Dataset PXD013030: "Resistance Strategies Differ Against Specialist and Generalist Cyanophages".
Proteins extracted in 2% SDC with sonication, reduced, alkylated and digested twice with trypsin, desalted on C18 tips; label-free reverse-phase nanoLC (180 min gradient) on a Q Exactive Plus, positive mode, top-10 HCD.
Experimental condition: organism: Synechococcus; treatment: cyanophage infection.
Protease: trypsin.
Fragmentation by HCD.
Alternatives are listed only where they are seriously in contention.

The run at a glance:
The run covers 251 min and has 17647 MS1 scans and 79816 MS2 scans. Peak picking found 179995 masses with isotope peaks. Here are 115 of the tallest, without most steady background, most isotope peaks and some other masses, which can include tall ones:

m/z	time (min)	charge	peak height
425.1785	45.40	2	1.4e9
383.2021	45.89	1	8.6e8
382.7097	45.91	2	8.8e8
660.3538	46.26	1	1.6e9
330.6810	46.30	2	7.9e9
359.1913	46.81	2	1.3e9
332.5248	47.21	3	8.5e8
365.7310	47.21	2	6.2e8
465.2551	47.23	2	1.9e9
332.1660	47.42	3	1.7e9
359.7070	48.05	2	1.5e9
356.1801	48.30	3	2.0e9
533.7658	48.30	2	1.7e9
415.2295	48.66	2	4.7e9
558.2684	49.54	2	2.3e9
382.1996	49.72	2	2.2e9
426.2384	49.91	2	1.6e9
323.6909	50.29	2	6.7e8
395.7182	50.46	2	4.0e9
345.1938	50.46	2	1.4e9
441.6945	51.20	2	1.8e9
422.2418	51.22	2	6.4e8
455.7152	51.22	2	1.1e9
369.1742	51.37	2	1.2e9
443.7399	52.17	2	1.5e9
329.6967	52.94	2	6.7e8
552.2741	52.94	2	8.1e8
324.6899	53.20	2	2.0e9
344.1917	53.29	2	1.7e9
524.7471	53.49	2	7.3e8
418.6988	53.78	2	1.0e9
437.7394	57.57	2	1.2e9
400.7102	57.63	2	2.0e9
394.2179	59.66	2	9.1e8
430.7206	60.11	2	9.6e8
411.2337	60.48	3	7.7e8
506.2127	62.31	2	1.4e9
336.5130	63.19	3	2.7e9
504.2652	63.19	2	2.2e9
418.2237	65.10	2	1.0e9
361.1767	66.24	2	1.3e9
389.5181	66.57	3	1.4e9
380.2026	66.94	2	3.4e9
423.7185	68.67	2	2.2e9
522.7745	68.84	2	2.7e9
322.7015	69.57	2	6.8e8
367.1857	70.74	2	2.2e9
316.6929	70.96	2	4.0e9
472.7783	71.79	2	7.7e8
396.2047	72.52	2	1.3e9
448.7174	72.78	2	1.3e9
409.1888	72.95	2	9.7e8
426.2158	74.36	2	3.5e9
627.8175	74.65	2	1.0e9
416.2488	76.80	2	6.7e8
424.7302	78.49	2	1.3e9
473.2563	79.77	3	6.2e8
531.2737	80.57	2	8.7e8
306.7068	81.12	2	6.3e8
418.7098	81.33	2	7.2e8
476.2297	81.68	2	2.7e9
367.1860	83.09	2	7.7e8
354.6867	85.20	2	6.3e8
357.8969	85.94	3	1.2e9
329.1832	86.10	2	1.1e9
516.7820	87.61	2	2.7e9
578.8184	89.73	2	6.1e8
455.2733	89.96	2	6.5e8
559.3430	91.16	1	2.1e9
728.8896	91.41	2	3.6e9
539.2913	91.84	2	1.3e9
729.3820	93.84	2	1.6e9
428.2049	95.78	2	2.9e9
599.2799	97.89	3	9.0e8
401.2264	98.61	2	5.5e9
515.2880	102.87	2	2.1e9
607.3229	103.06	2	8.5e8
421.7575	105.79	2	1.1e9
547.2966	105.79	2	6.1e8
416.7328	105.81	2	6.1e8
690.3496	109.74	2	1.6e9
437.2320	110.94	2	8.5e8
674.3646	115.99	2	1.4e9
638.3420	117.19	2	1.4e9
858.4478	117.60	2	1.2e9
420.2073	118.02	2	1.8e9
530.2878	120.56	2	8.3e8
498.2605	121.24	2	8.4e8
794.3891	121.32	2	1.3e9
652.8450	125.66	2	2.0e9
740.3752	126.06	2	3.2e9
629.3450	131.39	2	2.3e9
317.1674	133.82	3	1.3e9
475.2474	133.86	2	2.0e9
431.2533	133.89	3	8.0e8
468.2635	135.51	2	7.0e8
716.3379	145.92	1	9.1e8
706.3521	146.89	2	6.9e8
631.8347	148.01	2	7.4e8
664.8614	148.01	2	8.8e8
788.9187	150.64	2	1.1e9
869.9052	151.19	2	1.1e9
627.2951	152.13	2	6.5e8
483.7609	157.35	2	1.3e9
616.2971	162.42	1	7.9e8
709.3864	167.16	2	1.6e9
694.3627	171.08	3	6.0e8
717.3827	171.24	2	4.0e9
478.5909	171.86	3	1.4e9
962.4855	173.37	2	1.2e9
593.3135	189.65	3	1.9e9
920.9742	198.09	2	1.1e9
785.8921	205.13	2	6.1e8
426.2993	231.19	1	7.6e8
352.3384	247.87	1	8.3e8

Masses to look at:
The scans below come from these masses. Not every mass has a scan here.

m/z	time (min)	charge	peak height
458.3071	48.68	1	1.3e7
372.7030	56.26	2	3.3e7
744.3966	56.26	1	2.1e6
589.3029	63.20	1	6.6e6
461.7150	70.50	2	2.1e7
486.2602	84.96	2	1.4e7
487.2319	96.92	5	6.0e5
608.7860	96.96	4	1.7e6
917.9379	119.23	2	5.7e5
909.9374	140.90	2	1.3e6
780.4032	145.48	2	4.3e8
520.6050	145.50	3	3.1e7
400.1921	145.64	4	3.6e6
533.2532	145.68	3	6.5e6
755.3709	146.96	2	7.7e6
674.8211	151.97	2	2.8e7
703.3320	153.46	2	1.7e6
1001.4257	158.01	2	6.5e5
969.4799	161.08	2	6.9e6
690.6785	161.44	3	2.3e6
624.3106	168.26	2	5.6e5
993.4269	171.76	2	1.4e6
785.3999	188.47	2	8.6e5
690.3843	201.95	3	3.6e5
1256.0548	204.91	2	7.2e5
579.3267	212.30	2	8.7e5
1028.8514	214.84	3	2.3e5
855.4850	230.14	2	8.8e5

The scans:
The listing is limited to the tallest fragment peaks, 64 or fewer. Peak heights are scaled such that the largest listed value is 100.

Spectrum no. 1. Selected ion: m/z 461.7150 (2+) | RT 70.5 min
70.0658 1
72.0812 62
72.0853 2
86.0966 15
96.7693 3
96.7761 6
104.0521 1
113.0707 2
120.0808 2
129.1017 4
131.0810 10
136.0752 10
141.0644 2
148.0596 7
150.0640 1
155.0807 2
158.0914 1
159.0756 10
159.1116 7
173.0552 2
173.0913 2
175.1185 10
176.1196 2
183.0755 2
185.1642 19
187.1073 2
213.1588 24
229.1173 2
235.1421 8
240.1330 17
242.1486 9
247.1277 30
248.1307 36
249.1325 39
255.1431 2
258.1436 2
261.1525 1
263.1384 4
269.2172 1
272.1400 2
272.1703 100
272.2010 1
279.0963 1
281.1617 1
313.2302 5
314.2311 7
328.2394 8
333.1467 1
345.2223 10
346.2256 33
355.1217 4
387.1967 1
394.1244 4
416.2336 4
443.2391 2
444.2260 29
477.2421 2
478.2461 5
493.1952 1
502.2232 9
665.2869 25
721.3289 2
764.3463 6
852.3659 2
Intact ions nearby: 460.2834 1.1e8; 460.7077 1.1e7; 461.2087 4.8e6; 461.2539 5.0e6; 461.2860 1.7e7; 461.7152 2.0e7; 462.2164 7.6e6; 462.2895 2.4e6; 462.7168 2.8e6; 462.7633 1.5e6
Proposed peptides: not identified

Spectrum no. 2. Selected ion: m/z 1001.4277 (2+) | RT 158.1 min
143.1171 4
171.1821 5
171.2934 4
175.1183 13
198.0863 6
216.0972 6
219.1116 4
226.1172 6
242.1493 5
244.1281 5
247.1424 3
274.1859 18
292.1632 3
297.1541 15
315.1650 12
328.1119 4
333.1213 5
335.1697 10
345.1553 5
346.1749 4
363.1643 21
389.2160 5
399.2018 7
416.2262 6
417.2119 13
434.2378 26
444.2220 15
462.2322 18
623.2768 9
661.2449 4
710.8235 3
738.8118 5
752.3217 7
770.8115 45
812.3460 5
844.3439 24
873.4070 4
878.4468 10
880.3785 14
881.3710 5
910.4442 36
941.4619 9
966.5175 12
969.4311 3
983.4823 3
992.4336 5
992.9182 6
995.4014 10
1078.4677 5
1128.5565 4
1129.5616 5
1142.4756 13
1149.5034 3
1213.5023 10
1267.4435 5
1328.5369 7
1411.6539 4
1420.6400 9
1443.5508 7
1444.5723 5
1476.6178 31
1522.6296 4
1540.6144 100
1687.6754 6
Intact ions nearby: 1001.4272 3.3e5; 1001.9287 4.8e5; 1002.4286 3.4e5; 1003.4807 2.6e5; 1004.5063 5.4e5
Proposed peptides:
1) VGSAFPDDAFDQESM(+15.99)DVR (0.99)
Assignments:
- y1, 175.1183
- GSA-H2O internal, 198.0863
- GSA internal, 216.0972
- AF internal, 219.1116
- b3-H2O, 226.1172
- b3, 244.1281
- y2, 274.1859
- b4-H2O, 297.1541
- b4, 315.1650
- PDD internal, 328.1119
- GSAF internal, 363.1643
- y3, 389.2160
- a5, 434.2378
- b5-H2O, 444.2220
- b5, 462.2322
- y5, 623.2768
- PDDAFD internal, 661.2449
- y13-CH4SO++, 738.8118
- y6, 752.3217
- y13++, 770.8115
- y14-CH4SO++, 812.3460
- y14++, 844.3439
- y7, 880.3785
- parent-CH4SO++, 969.4311
- parent-NH3++, 992.9182
- y8, 995.4014
- y9-CH4SO, 1078.4677
- y9, 1142.4756
- y10, 1213.5023
- y11, 1328.5369
- y12, 1443.5508
- y13-CH4SO, 1476.6178
- y13, 1540.6144
- y14, 1687.6754

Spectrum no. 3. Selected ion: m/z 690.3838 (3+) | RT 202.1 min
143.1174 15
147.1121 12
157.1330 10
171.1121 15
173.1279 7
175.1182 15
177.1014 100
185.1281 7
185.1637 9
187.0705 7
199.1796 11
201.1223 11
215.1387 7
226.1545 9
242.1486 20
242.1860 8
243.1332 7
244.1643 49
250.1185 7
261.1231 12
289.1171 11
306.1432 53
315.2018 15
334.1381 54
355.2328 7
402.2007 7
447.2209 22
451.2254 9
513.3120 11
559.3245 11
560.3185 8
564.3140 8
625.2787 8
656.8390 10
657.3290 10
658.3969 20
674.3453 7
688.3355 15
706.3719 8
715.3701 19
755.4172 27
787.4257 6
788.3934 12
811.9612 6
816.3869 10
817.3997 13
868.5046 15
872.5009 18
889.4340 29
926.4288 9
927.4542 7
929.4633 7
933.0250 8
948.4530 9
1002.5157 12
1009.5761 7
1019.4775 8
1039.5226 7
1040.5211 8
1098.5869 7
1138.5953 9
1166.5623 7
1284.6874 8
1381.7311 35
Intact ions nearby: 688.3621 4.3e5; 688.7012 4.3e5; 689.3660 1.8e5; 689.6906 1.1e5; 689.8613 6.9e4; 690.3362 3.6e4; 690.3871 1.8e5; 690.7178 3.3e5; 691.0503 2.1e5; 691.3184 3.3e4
Proposed peptides:
1) (+57.02)-FELIKPPTDVDVVMIAPK (0.80)
2) FE(+57.02)LIKPPTDVDVVMIAPK (0.05)
Same sequence; the site is what is uncertain.
Assignments for the leading candidate:
- y1, 147.1121
- IA-CO internal, 157.1330
- a1, 177.1014
- IA internal, 185.1281
- EL-CO internal, 215.1387
- y2-H2O, 226.1545
- IK internal, 242.1860
- EL internal, 243.1332
- y2, 244.1643
- a2, 306.1432
- y3, 315.2018
- b2, 334.1381
- b3, 447.2209
- y5, 559.3245
- PPTDVD internal, 625.2787
- b11++, 656.8390
- y6, 658.3969
- b12++, 706.3719
- y14++, 755.4172
- y15++, 811.9612
- y16++, 868.5046
- y8, 872.5009
- y17++, 933.0250
- b9, 1098.5869
- y12, 1284.6874
- y13, 1381.7311

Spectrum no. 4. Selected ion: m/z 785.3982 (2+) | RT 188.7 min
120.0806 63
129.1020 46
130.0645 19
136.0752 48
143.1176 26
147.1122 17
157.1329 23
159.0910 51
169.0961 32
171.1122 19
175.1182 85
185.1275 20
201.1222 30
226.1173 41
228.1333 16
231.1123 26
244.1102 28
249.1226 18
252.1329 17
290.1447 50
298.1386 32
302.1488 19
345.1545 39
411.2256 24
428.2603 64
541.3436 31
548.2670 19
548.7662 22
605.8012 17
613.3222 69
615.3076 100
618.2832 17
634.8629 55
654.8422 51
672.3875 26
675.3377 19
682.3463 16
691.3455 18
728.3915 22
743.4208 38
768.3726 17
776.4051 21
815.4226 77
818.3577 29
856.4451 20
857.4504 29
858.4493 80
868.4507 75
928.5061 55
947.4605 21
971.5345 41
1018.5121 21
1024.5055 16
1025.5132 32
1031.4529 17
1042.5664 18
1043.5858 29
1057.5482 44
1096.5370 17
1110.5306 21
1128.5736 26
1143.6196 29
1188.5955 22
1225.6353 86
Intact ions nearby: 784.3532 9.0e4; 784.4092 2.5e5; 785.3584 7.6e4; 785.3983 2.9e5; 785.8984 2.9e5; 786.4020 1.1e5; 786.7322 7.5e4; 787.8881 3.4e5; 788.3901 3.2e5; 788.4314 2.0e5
Proposed peptides:
1) WGTPAELSLPLDDR (0.99)
Assignments:
- immonium W, 159.0910
- y1, 175.1182
- b2, 244.1102
- y2, 290.1447
- PAE internal, 298.1386
- b3, 345.1545
- PAEL internal, 411.2256
- y11++, 613.3222
- y5, 615.3076
- y12-H2O++, 654.8422
- y6, 728.3915
- y7, 815.4226
- y8, 928.5061
- y9, 1057.5482
- y11, 1225.6353

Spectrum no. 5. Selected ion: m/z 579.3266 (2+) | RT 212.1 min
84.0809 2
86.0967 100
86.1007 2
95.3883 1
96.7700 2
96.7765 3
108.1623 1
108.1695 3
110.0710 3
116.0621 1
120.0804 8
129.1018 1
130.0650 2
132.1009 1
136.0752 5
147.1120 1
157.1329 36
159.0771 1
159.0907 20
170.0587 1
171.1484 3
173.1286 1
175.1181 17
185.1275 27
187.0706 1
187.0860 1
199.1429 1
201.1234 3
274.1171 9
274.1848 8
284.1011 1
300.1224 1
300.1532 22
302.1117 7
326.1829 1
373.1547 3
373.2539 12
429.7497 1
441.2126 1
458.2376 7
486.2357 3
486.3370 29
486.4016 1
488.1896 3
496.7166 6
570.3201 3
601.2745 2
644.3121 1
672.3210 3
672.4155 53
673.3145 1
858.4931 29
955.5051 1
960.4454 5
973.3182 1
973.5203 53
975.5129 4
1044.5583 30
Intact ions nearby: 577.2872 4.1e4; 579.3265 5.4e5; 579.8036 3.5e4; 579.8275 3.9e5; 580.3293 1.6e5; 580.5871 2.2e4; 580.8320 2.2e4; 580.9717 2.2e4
Proposed peptides:
1) IADWWLVVR (0.99)
Assignments:
- immonium L/I, 86.0967
- a2, 157.1329
- AD-CO internal, 159.0771
- immonium W, 159.0907
- VV-CO internal, 171.1484
- y1, 175.1181
- b2, 185.1275
- AD internal, 187.0706
- VV internal, 199.1429
- DW-CO internal, 274.1171
- y2, 274.1848
- b3, 300.1532
- DW internal, 302.1117
- y3, 373.2539
- y6++, 429.7497
- a4, 458.2376
- b4, 486.2357
- y4, 486.3370
- DWW internal, 488.1896
- parent-H2O++, 570.3201
- DWWL internal, 601.2745
- y5, 672.4155
- y6, 858.4931
- y7-H2O, 955.5051
- y7, 973.5203
- y8, 1044.5583

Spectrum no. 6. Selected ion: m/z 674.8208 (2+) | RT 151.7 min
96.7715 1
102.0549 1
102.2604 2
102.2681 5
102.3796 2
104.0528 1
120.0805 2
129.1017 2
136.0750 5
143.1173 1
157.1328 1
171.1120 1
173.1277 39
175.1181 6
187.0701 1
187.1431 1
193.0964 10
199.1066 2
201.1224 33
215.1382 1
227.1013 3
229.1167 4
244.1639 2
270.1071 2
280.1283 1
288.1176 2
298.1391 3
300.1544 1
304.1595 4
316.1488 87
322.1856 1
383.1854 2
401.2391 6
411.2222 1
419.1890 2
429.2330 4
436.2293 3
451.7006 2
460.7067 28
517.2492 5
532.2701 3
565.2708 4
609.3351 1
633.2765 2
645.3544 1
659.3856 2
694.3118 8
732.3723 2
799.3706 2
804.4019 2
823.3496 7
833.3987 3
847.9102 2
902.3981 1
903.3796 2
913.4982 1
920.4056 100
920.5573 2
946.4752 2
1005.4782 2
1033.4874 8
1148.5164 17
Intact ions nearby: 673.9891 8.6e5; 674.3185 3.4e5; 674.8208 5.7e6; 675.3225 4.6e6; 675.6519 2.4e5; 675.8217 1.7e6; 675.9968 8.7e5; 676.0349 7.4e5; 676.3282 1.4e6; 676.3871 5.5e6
Proposed peptides:
1) SLDLPEEENFR (0.99)
Assignments:
- immonium E, 102.0549
- immonium F, 120.0805
- a2, 173.1277
- y1, 175.1181
- PE-CO internal, 199.1066
- b2, 201.1224
- PE internal, 227.1013
- LD internal, 229.1167
- b3-H2O, 298.1391
- b3, 316.1488
- y2, 322.1856
- a4, 401.2391
- b4-H2O, 411.2222
- b4, 429.2330
- y3, 436.2293
- y7-H2O++, 451.7006
- y7++, 460.7067
- y8++, 517.2492
- y4, 565.2708
- y5, 694.3118
- y6, 823.3496
- y7-H2O, 902.3981
- y7-NH3, 903.3796
- y7, 920.4056
- y8, 1033.4874
- y9, 1148.5164

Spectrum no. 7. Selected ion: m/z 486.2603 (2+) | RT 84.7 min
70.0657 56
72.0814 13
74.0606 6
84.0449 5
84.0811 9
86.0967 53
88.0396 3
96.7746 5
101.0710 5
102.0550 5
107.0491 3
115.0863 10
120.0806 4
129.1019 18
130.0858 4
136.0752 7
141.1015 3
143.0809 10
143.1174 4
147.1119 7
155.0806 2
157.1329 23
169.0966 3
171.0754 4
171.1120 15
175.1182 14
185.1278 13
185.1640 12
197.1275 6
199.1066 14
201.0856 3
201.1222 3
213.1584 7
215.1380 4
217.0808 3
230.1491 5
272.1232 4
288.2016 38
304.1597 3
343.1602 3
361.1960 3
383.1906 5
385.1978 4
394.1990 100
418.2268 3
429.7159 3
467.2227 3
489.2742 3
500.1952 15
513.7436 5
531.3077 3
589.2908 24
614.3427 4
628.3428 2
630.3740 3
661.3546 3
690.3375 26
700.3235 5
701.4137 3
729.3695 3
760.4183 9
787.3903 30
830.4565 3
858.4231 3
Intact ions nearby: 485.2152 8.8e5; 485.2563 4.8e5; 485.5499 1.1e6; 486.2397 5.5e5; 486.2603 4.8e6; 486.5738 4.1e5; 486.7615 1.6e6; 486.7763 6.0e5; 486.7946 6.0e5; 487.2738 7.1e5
Proposed peptides:
1) LAPTGEDLR (0.99)
Assignments:
- immonium P, 70.0657
- immonium T, 74.0606
- immonium E-H2O, 84.0449
- immonium L/I, 86.0967
- immonium D, 88.0396
- immonium E, 102.0550
- AP-CO internal, 141.1015
- a2, 157.1329
- AP internal, 169.0966
- PT-CO internal, 171.1120
- y1, 175.1182
- b2, 185.1278
- PT internal, 199.1066
- y2, 288.2016
- y7-H2O++, 385.1978
- y7++, 394.1990
- y8++, 429.7159
- PTGED internal, 500.1952
- y5, 589.2908
- y6, 690.3375
- y7, 787.3903
- y8, 858.4231

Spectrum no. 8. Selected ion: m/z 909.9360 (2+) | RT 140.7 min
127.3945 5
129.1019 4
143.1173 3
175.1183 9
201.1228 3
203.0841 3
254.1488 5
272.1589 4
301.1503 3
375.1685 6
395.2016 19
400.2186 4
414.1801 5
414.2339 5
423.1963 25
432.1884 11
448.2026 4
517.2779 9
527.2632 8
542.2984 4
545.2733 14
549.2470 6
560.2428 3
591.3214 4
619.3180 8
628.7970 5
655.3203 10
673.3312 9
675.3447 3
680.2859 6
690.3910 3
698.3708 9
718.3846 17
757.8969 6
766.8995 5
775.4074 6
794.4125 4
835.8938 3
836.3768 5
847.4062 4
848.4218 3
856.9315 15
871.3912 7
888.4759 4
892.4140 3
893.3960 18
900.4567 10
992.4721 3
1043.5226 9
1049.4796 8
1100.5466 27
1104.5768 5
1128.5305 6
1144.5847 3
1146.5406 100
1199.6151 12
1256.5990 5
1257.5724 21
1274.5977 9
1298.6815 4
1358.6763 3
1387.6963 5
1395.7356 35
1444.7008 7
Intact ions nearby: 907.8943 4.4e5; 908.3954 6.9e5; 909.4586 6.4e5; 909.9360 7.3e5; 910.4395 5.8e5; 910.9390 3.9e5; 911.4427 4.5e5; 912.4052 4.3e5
Proposed peptides:
1) AAMTGIQPGVGGVMTGDEK (0.99)
Assignments:
- y1-H2O, 129.1019
- AM internal, 203.0841
- PGV internal, 254.1488
- TGI internal, 272.1589
- b4, 375.1685
- TGIQ internal, 400.2186
- b5-H2O, 414.1801
- b5, 432.1884
- y4, 448.2026
- a6, 517.2779
- b6-H2O, 527.2632
- b6, 545.2733
- y5, 549.2470
- y13-H2O++, 628.7970
- b7-H2O, 655.3203
- b7, 673.3312
- y6, 680.2859
- y8, 836.3768
- y9, 893.3960
- y10, 992.4721
- y11, 1049.4796
- y12-H2O, 1128.5305
- y12, 1146.5406
- y13-H2O, 1256.5990
- y13-NH3, 1257.5724
- y13, 1274.5977
- y14, 1387.6963
- y15, 1444.7008

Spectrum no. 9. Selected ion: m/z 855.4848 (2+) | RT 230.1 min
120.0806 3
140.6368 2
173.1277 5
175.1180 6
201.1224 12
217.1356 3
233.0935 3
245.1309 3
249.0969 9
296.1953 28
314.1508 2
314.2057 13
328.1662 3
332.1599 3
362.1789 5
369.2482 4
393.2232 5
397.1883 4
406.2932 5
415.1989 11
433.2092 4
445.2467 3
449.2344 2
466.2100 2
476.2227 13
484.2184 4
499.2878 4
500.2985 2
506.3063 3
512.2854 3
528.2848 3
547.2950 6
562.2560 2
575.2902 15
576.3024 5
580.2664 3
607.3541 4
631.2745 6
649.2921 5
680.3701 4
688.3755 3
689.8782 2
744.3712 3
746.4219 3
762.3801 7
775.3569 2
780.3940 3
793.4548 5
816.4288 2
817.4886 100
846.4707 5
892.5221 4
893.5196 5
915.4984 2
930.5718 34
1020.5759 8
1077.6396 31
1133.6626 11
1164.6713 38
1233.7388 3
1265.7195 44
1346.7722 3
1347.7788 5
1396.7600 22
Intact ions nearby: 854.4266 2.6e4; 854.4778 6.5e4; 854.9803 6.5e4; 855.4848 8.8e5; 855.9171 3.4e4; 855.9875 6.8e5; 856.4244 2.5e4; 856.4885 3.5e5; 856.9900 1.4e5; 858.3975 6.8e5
Proposed peptides:
1) ISIMTSFLPITLFAR (0.99)
Assignments:
- immonium F, 120.0806
- a2, 173.1277
- y1, 175.1180
- b2, 201.1224
- IM-CO internal, 217.1356
- MT internal, 233.0935
- IM internal, 245.1309
- b3-H2O, 296.1953
- SIM-H2O internal, 314.1508
- b3, 314.2057
- SIM internal, 332.1599
- y3, 393.2232
- SIMT internal, 433.2092
- b4, 445.2467
- TSFL internal, 449.2344
- y4, 506.3063
- b5-H2O, 528.2848
- y5, 607.3541
- y12-H2O++, 689.8782
- y13-H2O++, 746.4219
- b7-H2O, 762.3801
- b7, 780.3940
- y7, 817.4886
- parent-H2O++, 846.4707
- y8, 930.5718
- y9, 1077.6396
- y10, 1164.6713
- y11, 1265.7195
- y12, 1396.7600

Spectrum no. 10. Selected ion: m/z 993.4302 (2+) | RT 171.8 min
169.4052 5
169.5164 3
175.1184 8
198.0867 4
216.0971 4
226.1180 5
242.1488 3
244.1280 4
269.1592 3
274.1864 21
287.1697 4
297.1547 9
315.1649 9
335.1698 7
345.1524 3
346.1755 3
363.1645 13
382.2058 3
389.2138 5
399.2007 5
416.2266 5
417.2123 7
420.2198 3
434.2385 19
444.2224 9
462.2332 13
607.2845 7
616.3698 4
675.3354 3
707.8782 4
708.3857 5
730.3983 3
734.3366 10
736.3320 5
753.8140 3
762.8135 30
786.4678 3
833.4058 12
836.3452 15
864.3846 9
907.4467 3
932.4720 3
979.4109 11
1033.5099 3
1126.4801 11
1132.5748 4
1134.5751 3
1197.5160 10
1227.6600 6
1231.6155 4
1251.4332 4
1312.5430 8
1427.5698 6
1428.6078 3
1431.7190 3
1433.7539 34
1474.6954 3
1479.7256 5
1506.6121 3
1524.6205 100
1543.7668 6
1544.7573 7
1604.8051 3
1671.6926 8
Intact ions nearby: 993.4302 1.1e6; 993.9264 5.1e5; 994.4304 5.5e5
Compared with scan 2, this peptide measures about 15.99 Da lighter. Recurring here: that scan's b3, b4, b5, y1, y2 and y3. Moved by the same mass: scan 2's y5 to 607.2845, y6 to 736.3320, y7 to 864.3846, y8 to 979.4109, y9 to 1126.4801.
Proposed peptides:
1) VGSAFPDDAFDQESMDVR (0.99)
Assignments:
- y1, 175.1184
- GSA-H2O internal, 198.0867
- GSA internal, 216.0971
- b3-H2O, 226.1180
- b3, 244.1280
- y2, 274.1864
- a4, 287.1697
- b4-H2O, 297.1547
- b4, 315.1649
- GSAF internal, 363.1645
- y3, 389.2138
- a5, 434.2385
- b5-H2O, 444.2224
- b5, 462.2332
- y5, 607.2845
- y6, 736.3320
- y13-H2O++, 753.8140
- y13++, 762.8135
- y14++, 836.3452
- y7, 864.3846
- y8, 979.4109
- y9, 1126.4801
- y10, 1197.5160
- y11, 1312.5430
- y12, 1427.5698
- y13-H2O, 1506.6121
- y13, 1524.6205
- y14, 1671.6926

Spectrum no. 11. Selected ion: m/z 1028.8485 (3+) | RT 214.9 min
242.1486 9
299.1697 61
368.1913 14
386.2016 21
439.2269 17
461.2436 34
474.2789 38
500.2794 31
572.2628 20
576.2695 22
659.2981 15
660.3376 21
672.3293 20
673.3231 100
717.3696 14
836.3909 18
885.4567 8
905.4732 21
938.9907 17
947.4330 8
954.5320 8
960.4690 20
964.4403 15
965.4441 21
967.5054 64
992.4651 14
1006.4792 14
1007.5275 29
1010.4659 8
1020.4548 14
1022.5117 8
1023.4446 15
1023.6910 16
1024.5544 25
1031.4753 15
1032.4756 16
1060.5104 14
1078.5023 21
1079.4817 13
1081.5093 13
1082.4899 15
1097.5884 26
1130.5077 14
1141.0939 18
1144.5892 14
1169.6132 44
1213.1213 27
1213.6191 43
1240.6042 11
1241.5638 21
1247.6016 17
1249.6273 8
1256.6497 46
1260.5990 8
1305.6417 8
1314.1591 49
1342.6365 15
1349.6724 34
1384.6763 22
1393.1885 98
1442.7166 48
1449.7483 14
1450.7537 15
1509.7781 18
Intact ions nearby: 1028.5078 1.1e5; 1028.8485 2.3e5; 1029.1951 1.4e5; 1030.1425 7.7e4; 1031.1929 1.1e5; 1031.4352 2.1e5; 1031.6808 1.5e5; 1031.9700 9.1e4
Proposed peptides: unidentified

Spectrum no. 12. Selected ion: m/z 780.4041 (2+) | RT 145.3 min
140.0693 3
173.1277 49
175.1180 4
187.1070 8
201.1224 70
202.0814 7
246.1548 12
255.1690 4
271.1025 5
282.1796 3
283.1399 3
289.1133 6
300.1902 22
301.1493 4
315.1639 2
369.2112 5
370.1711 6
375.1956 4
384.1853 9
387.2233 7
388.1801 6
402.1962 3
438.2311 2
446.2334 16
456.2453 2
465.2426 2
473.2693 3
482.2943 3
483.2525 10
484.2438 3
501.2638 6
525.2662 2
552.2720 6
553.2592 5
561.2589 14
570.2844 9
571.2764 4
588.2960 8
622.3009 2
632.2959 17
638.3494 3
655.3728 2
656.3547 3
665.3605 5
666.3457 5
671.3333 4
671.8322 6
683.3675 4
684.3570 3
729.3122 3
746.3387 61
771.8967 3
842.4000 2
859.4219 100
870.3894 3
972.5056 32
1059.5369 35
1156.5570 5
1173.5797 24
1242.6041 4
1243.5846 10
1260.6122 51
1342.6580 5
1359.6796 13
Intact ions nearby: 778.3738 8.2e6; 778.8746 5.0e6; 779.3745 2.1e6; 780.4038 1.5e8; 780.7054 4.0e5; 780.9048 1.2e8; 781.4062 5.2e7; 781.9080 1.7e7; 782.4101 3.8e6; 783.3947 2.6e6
Proposed peptides:
1) SIVSNSIINADAEAR (0.99)
Assignments:
- a2, 173.1277
- y1, 175.1180
- VS internal, 187.1070
- b2, 201.1224
- SN internal, 202.0814
- y2, 246.1548
- SNS-H2O internal, 271.1025
- b3-H2O, 282.1796
- VSN-H2O internal, 283.1399
- SNS internal, 289.1133
- b3, 300.1902
- VSN internal, 301.1493
- NSI internal, 315.1639
- b4-H2O, 369.2112
- y3, 375.1956
- b4, 387.2233
- VSNS internal, 388.1801
- SNSI internal, 402.1962
- y4, 446.2334
- a5, 473.2693
- b5-H2O, 483.2525
- b5, 501.2638
- y5, 561.2589
- b6-H2O, 570.2844
- b6, 588.2960
- y12-NH3++, 622.3009
- y6, 632.2959
- y13-H2O++, 671.3333
- y13-NH3++, 671.8322
- b7-H2O, 683.3675
- b7-NH3, 684.3570
- y7-NH3, 729.3122
- y7, 746.3387
- y8-NH3, 842.4000
- y8, 859.4219
- y9, 972.5056
- y10, 1059.5369
- y11-NH3, 1156.5570
- y11, 1173.5797
- y12-H2O, 1242.6041
- y12-NH3, 1243.5846
- y12, 1260.6122
- y13-NH3, 1342.6580
- y13, 1359.6796

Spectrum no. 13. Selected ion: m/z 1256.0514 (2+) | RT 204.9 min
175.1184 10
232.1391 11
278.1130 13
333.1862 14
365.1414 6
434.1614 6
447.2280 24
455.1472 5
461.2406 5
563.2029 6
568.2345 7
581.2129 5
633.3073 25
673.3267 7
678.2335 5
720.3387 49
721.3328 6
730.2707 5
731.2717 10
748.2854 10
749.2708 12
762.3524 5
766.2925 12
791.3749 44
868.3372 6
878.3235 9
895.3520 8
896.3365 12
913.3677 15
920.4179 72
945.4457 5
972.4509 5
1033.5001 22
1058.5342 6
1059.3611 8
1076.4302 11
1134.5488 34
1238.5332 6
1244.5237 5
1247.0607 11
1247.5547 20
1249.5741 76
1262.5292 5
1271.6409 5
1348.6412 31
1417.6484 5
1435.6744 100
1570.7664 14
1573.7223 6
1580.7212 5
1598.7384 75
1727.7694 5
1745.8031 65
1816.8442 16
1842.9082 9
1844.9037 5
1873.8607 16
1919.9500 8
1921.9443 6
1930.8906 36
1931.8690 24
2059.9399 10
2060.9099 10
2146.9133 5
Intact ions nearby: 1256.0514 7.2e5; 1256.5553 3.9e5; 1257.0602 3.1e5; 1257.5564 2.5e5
Proposed peptides:
1) YNSSEGGAFYSVDTIEASWNTGR (0.99)
Assignments:
- y1, 175.1184
- y2, 232.1391
- b2, 278.1130
- y3, 333.1862
- b3, 365.1414
- b4-H2O, 434.1614
- y4, 447.2280
- b5-H2O, 563.2029
- b5, 581.2129
- y5, 633.3073
- b7-NH3, 678.2335
- y6, 720.3387
- b8-H2O, 748.2854
- b8-NH3, 749.2708
- b8, 766.2925
- y7, 791.3749
- b9-H2O, 895.3520
- b9-NH3, 896.3365
- b9, 913.3677
- y8, 920.4179
- y9, 1033.5001
- b10, 1076.4302
- y10, 1134.5488
- b12-H2O, 1244.5237
- y11, 1249.5741
- b12, 1262.5292
- y12, 1348.6412
- y13, 1435.6744
- y14-H2O, 1580.7212
- y14, 1598.7384
- y15, 1745.8031
- y16, 1816.8442
- y17, 1873.8607
- y18, 1930.8906
- y19, 2059.9399

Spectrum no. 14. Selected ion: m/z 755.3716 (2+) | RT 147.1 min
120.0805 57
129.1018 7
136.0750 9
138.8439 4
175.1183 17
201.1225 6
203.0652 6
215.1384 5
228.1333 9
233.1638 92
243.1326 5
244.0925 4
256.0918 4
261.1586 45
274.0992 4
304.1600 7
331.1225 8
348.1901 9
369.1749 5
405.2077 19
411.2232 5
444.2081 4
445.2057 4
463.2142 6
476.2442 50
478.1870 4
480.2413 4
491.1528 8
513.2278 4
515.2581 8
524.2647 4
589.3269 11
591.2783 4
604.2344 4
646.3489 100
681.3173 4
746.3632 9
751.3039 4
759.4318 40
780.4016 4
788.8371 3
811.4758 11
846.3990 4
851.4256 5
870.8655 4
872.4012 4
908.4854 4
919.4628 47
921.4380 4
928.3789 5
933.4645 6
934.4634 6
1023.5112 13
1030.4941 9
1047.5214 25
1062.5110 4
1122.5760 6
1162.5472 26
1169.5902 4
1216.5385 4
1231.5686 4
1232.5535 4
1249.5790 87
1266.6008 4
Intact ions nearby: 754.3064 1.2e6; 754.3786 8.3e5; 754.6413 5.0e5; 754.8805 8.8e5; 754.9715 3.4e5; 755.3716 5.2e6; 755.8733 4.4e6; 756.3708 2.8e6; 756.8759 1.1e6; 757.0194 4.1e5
Proposed peptides:
1) FLSDQC(+57.02)IGIATER (0.99)
Assignments:
- immonium F, 120.0805
- y1, 175.1183
- LS internal, 201.1225
- SD internal, 203.0652
- a2, 233.1638
- DQ internal, 244.0925
- b2, 261.1586
- y2, 304.1600
- SDQ internal, 331.1225
- b3, 348.1901
- y3, 405.2077
- LSDQ internal, 444.2081
- b4-H2O, 445.2057
- b4, 463.2142
- y4, 476.2442
- SDQC(+57.02) internal, 491.1528
- y9-H2O++, 515.2581
- y9++, 524.2647
- y5, 589.3269
- b5, 591.2783
- y6, 646.3489
- parent-H2O++, 746.3632
- b6, 751.3039
- y7, 759.4318
- y8, 919.4628
- y9-NH3, 1030.4941
- y9, 1047.5214
- y10, 1162.5472
- y11-H2O, 1231.5686
- y11-NH3, 1232.5535
- y11, 1249.5790

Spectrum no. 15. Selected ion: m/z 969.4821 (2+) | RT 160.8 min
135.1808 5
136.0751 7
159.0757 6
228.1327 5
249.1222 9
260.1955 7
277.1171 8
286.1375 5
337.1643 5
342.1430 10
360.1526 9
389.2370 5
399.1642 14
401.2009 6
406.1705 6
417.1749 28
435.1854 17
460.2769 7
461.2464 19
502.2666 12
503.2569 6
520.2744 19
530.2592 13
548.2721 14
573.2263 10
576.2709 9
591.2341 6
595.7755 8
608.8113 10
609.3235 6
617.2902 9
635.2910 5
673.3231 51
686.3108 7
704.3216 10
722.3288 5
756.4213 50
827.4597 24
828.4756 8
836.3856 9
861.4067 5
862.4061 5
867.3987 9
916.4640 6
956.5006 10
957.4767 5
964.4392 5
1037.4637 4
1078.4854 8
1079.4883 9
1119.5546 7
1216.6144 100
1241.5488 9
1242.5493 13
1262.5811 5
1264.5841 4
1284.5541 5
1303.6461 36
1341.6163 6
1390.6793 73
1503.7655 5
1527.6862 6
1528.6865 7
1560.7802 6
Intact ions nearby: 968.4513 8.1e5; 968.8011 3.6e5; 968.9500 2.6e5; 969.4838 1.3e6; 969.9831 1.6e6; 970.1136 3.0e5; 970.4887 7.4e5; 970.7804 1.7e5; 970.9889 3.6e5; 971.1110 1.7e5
Proposed peptides:
1) EFTGISSPYEAPQAAELK (0.99)
Assignments:
- immonium Y, 136.0751
- TG internal, 159.0757
- a2, 249.1222
- y2, 260.1955
- b2, 277.1171
- b3-H2O, 360.1526
- y3, 389.2370
- b4-H2O, 417.1749
- b4, 435.1854
- y4, 460.2769
- a5, 520.2744
- b5-H2O, 530.2592
- b5, 548.2721
- y11++, 608.8113
- b6-H2O, 617.2902
- PYEAPQ internal, 686.3108
- b7-H2O, 704.3216
- b7, 722.3288
- y7, 756.4213
- y8, 827.4597
- y9, 956.5006
- b9-H2O, 964.4392
- y10, 1119.5546
- y11, 1216.6144
- y12, 1303.6461
- y13, 1390.6793
- y14, 1503.7655
- y15, 1560.7802

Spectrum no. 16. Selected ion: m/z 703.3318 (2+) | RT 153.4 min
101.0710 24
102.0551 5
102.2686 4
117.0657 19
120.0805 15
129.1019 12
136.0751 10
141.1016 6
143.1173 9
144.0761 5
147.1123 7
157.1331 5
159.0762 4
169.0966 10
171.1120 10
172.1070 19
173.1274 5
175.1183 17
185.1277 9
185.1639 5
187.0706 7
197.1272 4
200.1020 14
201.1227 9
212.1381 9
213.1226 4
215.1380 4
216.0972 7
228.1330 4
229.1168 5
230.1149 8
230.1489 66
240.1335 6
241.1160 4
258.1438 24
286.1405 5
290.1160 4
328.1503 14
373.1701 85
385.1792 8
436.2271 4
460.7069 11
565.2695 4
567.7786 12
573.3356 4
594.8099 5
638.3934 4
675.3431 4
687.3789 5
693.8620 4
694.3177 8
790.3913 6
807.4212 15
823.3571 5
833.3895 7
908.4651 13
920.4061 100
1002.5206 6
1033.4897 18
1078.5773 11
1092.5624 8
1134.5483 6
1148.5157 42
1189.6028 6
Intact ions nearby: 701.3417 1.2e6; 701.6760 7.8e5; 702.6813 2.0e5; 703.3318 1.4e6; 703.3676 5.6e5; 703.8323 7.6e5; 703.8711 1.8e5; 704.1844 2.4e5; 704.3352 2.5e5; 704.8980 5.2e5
Compared with scan 6, the neutral mass is about 57.02 Da heavier. Recurring here: that scan's y3, y4, y5, y6, y7, y7++, y8 and y9. Shifted by that mass: scan 6's b2 to 258.1438, b3 to 373.1701.
Proposed peptides:
1) (+57.02)-SLDLPEEENFR (0.55)
Assignments:
- immonium E, 102.0551
- a1, 117.0657
- immonium F, 120.0805
- y1, 175.1183
- LD-CO internal, 201.1227
- LD internal, 229.1168
- a2, 230.1489
- b2-H2O, 240.1335
- b2, 258.1438
- b3, 373.1701
- y3, 436.2271
- y7++, 460.7069
- y4, 565.2695
- y5, 694.3177
- y6, 823.3571
- y7, 920.4061
- y8, 1033.4897
- y9, 1148.5157

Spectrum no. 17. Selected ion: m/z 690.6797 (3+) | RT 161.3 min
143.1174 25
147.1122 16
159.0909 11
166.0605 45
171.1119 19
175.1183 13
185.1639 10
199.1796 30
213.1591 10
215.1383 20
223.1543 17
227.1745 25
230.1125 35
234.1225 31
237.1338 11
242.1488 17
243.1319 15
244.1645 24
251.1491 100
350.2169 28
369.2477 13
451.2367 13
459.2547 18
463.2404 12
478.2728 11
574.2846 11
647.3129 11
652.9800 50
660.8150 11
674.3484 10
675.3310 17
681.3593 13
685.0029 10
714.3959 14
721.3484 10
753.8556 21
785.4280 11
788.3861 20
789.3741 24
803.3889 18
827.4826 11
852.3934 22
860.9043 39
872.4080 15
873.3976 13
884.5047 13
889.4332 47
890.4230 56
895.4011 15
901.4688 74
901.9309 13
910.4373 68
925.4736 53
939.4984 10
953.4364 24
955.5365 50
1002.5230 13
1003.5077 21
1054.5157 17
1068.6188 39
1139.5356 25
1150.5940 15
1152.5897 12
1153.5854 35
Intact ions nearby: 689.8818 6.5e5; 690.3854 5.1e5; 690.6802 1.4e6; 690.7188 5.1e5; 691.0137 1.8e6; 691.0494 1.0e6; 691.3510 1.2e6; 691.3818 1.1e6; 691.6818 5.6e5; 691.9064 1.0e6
Proposed peptides:
1) IHVDVWSGNHPFFTGTQK (0.90)
Assignments:
- y1, 147.1122
- immonium W, 159.0909
- a2, 223.1543
- b2, 251.1491
- b3, 350.2169
- y8++, 463.2404
- y17+++, 652.9800
- y12++, 660.8150
- y6, 681.3593
- parent-NH3+++, 685.0029
- y13++, 753.8556
- y14++, 803.3889
- y15-NH3++, 852.3934
- y15++, 860.9043
- y16-NH3++, 901.9309
- y16++, 910.4373
- y8, 925.4736

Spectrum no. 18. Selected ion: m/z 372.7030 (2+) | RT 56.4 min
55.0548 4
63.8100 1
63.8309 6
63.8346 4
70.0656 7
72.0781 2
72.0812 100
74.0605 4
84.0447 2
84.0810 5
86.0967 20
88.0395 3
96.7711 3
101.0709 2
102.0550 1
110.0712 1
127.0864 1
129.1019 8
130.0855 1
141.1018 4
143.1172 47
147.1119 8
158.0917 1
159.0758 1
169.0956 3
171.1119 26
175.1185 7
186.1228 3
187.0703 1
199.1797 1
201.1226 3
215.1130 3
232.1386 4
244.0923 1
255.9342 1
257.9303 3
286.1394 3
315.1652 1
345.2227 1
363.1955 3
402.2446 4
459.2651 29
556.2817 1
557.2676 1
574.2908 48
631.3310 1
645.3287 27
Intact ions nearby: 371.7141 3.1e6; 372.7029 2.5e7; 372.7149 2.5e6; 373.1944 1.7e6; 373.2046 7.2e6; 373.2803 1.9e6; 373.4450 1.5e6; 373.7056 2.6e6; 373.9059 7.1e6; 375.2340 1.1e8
Proposed peptides:
1) VADGGIGR (0.99)
Assignments:
- immonium V, 72.0812
- immonium L/I, 86.0967
- immonium D, 88.0395
- a2, 143.1172
- y1-NH3, 158.0917
- AD-CO internal, 159.0758
- b2, 171.1119
- y1, 175.1185
- AD internal, 187.0703
- y2-NH3, 215.1130
- y2, 232.1386
- ADG internal, 244.0923
- b3, 286.1394
- y3, 345.2227
- y4, 402.2446
- y5, 459.2651
- y6-H2O, 556.2817
- y6-NH3, 557.2676
- y6, 574.2908
- y7, 645.3287

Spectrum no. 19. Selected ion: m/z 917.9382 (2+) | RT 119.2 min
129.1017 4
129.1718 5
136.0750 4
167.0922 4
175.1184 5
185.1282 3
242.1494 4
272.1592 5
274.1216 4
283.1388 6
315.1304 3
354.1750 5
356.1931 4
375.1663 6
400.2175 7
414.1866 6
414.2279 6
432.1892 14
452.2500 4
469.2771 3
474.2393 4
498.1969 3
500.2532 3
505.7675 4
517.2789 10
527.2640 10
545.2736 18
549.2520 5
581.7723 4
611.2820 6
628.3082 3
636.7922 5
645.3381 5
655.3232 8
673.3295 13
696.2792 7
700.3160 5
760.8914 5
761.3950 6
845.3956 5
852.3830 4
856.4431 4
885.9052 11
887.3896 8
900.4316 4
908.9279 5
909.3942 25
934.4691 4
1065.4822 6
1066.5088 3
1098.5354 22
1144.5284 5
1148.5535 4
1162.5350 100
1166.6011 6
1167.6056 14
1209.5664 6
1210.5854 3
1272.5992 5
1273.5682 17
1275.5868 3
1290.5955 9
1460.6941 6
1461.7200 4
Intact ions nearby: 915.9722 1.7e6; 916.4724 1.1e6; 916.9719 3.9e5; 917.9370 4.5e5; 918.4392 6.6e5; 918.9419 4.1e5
Relative to scan 8, the neutral mass is about 16.00 Da heavier. Shared peaks include that scan's b4, b5, b6, b7 and y5. Shifted by that mass: that scan's y6 to 696.2792, y8 to 852.3830, y9 to 909.3942, y11 to 1065.4822, y12 to 1162.5350.
Proposed peptides:
1) AAMTGIQPGVGGVM(+15.99)TGDEK (0.99)
Assignments:
- y1-H2O, 129.1017
- IQ internal, 242.1494
- TGI internal, 272.1592
- b3, 274.1216
- QPG internal, 283.1388
- b4, 375.1663
- TGIQ internal, 400.2175
- b5, 432.1892
- a6, 517.2789
- b6-H2O, 527.2640
- b6, 545.2736
- y5, 549.2520
- y12++, 581.7723
- y13-H2O++, 636.7922
- a7, 645.3381
- b7-H2O, 655.3232
- b7, 673.3295
- y6, 696.2792
- y9-CH4SO, 845.3956
- y8, 852.3830
- parent-H2O++, 908.9279
- y9, 909.3942
- y11, 1065.4822
- y12-CH4SO, 1098.5354
- y12-H2O, 1144.5284
- y12, 1162.5350
- y13-NH3, 1273.5682
- y13, 1290.5955
- y15, 1460.6941

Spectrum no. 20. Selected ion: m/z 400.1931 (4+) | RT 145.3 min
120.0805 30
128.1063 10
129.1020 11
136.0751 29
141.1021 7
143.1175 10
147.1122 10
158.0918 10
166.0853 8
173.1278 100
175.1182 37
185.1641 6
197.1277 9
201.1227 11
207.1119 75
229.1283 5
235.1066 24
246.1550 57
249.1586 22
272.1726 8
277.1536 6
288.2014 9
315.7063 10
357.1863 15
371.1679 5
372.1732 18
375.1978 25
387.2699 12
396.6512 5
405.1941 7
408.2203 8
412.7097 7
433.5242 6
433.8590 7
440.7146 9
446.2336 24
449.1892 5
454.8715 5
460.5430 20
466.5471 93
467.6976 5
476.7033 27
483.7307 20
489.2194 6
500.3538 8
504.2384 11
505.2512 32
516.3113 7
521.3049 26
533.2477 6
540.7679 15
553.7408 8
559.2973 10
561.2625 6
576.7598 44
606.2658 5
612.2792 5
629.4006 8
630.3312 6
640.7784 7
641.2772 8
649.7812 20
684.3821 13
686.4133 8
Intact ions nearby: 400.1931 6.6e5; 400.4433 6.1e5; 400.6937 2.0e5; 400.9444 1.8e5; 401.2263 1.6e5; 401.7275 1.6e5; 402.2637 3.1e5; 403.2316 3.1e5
Relative to scan 12, the neutral mass is about 37.95 Da heavier. The peaks in common include scan 12's b2, y1, y2, y3 and y4.
Proposed peptides:
1) SIVSNSIINADAEAR + a calcium ion in place of two protons (+37.947 Da) (site open) (0.90)
Assignments:
- y1-NH3, 158.0918
- a2, 173.1278
- y1, 175.1182
- b2, 201.1227
- y2-NH3, 229.1283
- y2, 246.1550
- y3-H2O, 357.1863
- y3, 375.1978
- y4, 446.2336
- y8++, 449.1892
- y11++, 606.2658
- y12-H2O++, 640.7784
- y12-H2O++ iso1, 641.2772
- y12++, 649.7812

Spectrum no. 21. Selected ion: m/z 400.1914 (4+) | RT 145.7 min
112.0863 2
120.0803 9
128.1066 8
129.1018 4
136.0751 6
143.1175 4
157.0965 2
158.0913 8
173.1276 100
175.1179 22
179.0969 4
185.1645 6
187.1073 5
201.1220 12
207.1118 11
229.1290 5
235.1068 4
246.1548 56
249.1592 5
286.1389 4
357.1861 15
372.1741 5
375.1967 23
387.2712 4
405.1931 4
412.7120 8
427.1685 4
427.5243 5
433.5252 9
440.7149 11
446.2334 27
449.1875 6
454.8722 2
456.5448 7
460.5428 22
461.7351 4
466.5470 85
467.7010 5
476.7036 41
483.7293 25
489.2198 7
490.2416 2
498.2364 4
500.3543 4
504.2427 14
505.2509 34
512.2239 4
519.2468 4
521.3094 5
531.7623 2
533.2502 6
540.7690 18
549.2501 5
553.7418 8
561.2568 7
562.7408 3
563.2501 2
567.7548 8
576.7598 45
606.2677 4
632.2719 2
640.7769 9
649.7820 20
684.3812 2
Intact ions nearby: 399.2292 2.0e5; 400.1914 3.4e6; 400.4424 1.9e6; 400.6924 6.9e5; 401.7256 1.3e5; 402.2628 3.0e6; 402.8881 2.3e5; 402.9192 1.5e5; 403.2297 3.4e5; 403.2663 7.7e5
Same precursor as scan 20 and at about the same time. Shared peaks include that scan's b2, y1, y2, y3, y4, y8++, y11++ and y12++.
Proposed peptides:
1) SIVSNSIINADAEAR with a calcium ion in place of two protons (+37.947 Da) (unlocalised) (0.90)
Assignments:
- immonium R-NH3, 112.0863
- y1-NH3, 158.0913
- a2, 173.1276
- y1, 175.1179
- y3-H2O++, 179.0969
- b2, 201.1220
- y2-NH3, 229.1290
- y2, 246.1548
- y3-H2O, 357.1861
- y3, 375.1967
- y4, 446.2334
- y8++, 449.1875
- parent+++, 533.2502
- y10++, 549.2501
- y11++, 606.2677
- y12-H2O++, 640.7769
- y12++, 649.7820

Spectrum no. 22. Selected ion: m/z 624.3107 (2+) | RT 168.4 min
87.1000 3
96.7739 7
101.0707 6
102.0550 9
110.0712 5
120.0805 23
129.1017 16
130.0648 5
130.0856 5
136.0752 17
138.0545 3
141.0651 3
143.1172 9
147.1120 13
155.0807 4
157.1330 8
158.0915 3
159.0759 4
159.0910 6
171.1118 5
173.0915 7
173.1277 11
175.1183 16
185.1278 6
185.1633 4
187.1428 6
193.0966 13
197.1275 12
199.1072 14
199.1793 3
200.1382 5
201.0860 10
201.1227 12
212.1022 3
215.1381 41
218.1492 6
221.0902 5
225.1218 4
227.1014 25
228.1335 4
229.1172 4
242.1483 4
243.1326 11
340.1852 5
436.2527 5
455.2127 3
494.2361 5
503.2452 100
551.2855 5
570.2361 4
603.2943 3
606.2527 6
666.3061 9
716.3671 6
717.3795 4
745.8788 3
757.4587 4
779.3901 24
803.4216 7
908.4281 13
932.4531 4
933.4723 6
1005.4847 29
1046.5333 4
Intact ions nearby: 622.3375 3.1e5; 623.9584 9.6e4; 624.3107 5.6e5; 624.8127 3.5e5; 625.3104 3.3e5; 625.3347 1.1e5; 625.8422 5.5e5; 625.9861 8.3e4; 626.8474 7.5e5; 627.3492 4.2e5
Proposed peptides:
1) ELPELN(+0.98)DAFAK (0.99)
Assignments:
- a1, 102.0550
- immonium F, 120.0805
- y1-H2O, 129.1017
- y1-NH3, 130.0856
- y1, 147.1120
- PE-CO internal, 199.1072
- y2-H2O, 200.1382
- y2-NH3, 201.1227
- a2, 215.1381
- y2, 218.1492
- b2-H2O, 225.1218
- PE internal, 227.1014
- LN(+0.98) internal, 229.1172
- b2, 243.1326
- b3, 340.1852
- y4, 436.2527
- PELN(+0.98) internal, 455.2127
- y9-H2O++, 494.2361
- y9++, 503.2452
- y5, 551.2855
- PELN(+0.98)D internal, 570.2361
- y6, 666.3061
- y7, 779.3901
- y8, 908.4281
- y9, 1005.4847

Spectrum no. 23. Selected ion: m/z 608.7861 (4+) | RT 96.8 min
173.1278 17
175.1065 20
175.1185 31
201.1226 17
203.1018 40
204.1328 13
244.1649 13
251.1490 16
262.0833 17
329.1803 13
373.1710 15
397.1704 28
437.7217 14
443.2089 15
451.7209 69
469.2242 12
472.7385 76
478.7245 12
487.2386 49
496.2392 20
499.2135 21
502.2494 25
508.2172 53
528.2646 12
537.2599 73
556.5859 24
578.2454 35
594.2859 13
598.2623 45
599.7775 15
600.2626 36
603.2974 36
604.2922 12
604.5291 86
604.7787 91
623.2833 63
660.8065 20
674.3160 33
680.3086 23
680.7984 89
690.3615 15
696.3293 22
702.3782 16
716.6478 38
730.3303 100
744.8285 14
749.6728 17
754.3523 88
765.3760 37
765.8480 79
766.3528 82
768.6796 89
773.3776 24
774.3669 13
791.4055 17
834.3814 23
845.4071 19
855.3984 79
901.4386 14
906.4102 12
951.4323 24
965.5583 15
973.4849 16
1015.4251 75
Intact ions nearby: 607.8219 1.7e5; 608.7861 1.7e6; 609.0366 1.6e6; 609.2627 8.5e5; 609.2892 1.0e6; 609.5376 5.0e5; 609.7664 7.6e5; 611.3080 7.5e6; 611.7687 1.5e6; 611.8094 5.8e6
Proposed peptides:
1) KGVSYTEHAVDGDEPGRDAMAAR (0.99)
Assignments:
- y1, 175.1185
- b8-NH3++, 443.2089
- b8++, 451.7209
- y9++, 472.7385
- b9-NH3++, 478.7245
- b9++, 487.2386
- b10-NH3++, 528.2646
- y10++, 537.2599
- y16+++, 556.5859
- b11++, 594.2859
- parent-NH3++++, 604.5291
- parent-NH3++++ iso1, 604.7787
- y12++, 623.2833
- b13++, 680.3086
- y13++, 680.7984
- y20+++, 716.6478
- y14++, 730.3303
- b14++, 744.8285
- y21+++, 749.6728
- b7, 765.3760
- y15++, 765.8480
- y15++ iso1, 766.3528
- y22+++, 768.6796
- y16++, 834.3814

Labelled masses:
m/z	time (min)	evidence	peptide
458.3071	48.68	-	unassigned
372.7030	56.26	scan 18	VADGGIGR
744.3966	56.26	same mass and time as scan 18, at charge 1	VADGGIGR
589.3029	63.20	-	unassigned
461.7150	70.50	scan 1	unassigned
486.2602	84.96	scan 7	LAPTGEDLR
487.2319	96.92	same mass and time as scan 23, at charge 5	KGVSYTEHAVDGDEPGRDAMAAR
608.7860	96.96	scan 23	KGVSYTEHAVDGDEPGRDAMAAR
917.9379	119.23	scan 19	AAMTGIQPGVGGVM(+15.99)TGDEK
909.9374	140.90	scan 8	AAMTGIQPGVGGVMTGDEK
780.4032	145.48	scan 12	SIVSNSIINADAEAR
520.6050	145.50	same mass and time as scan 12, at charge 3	SIVSNSIINADAEAR
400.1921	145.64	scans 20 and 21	SIVSNSIINADAEAR with a calcium ion in place of two protons (+37.947 Da) (unlocalised)
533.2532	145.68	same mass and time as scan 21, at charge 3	SIVSNSIINADAEAR plus a calcium ion in place of two protons (+37.947 Da), site not determined
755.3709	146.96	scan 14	FLSDQC(+57.02)IGIATER
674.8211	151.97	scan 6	SLDLPEEENFR
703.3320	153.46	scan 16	(+57.02)-SLDLPEEENFR (uncertain)
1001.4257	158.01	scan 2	VGSAFPDDAFDQESM(+15.99)DVR
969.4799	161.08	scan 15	EFTGISSPYEAPQAAELK
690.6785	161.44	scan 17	IHVDVWSGNHPFFTGTQK
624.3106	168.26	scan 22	ELPELN(+0.98)DAFAK
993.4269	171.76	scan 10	VGSAFPDDAFDQESMDVR
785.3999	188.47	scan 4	WGTPAELSLPLDDR
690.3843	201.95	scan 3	(+57.02)-FELIKPPTDVDVVMIAPK (site uncertain)
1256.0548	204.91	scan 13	YNSSEGGAFYSVDTIEASWNTGR
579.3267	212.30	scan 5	IADWWLVVR
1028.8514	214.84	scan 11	unassigned
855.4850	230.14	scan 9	ISIMTSFLPITLFAR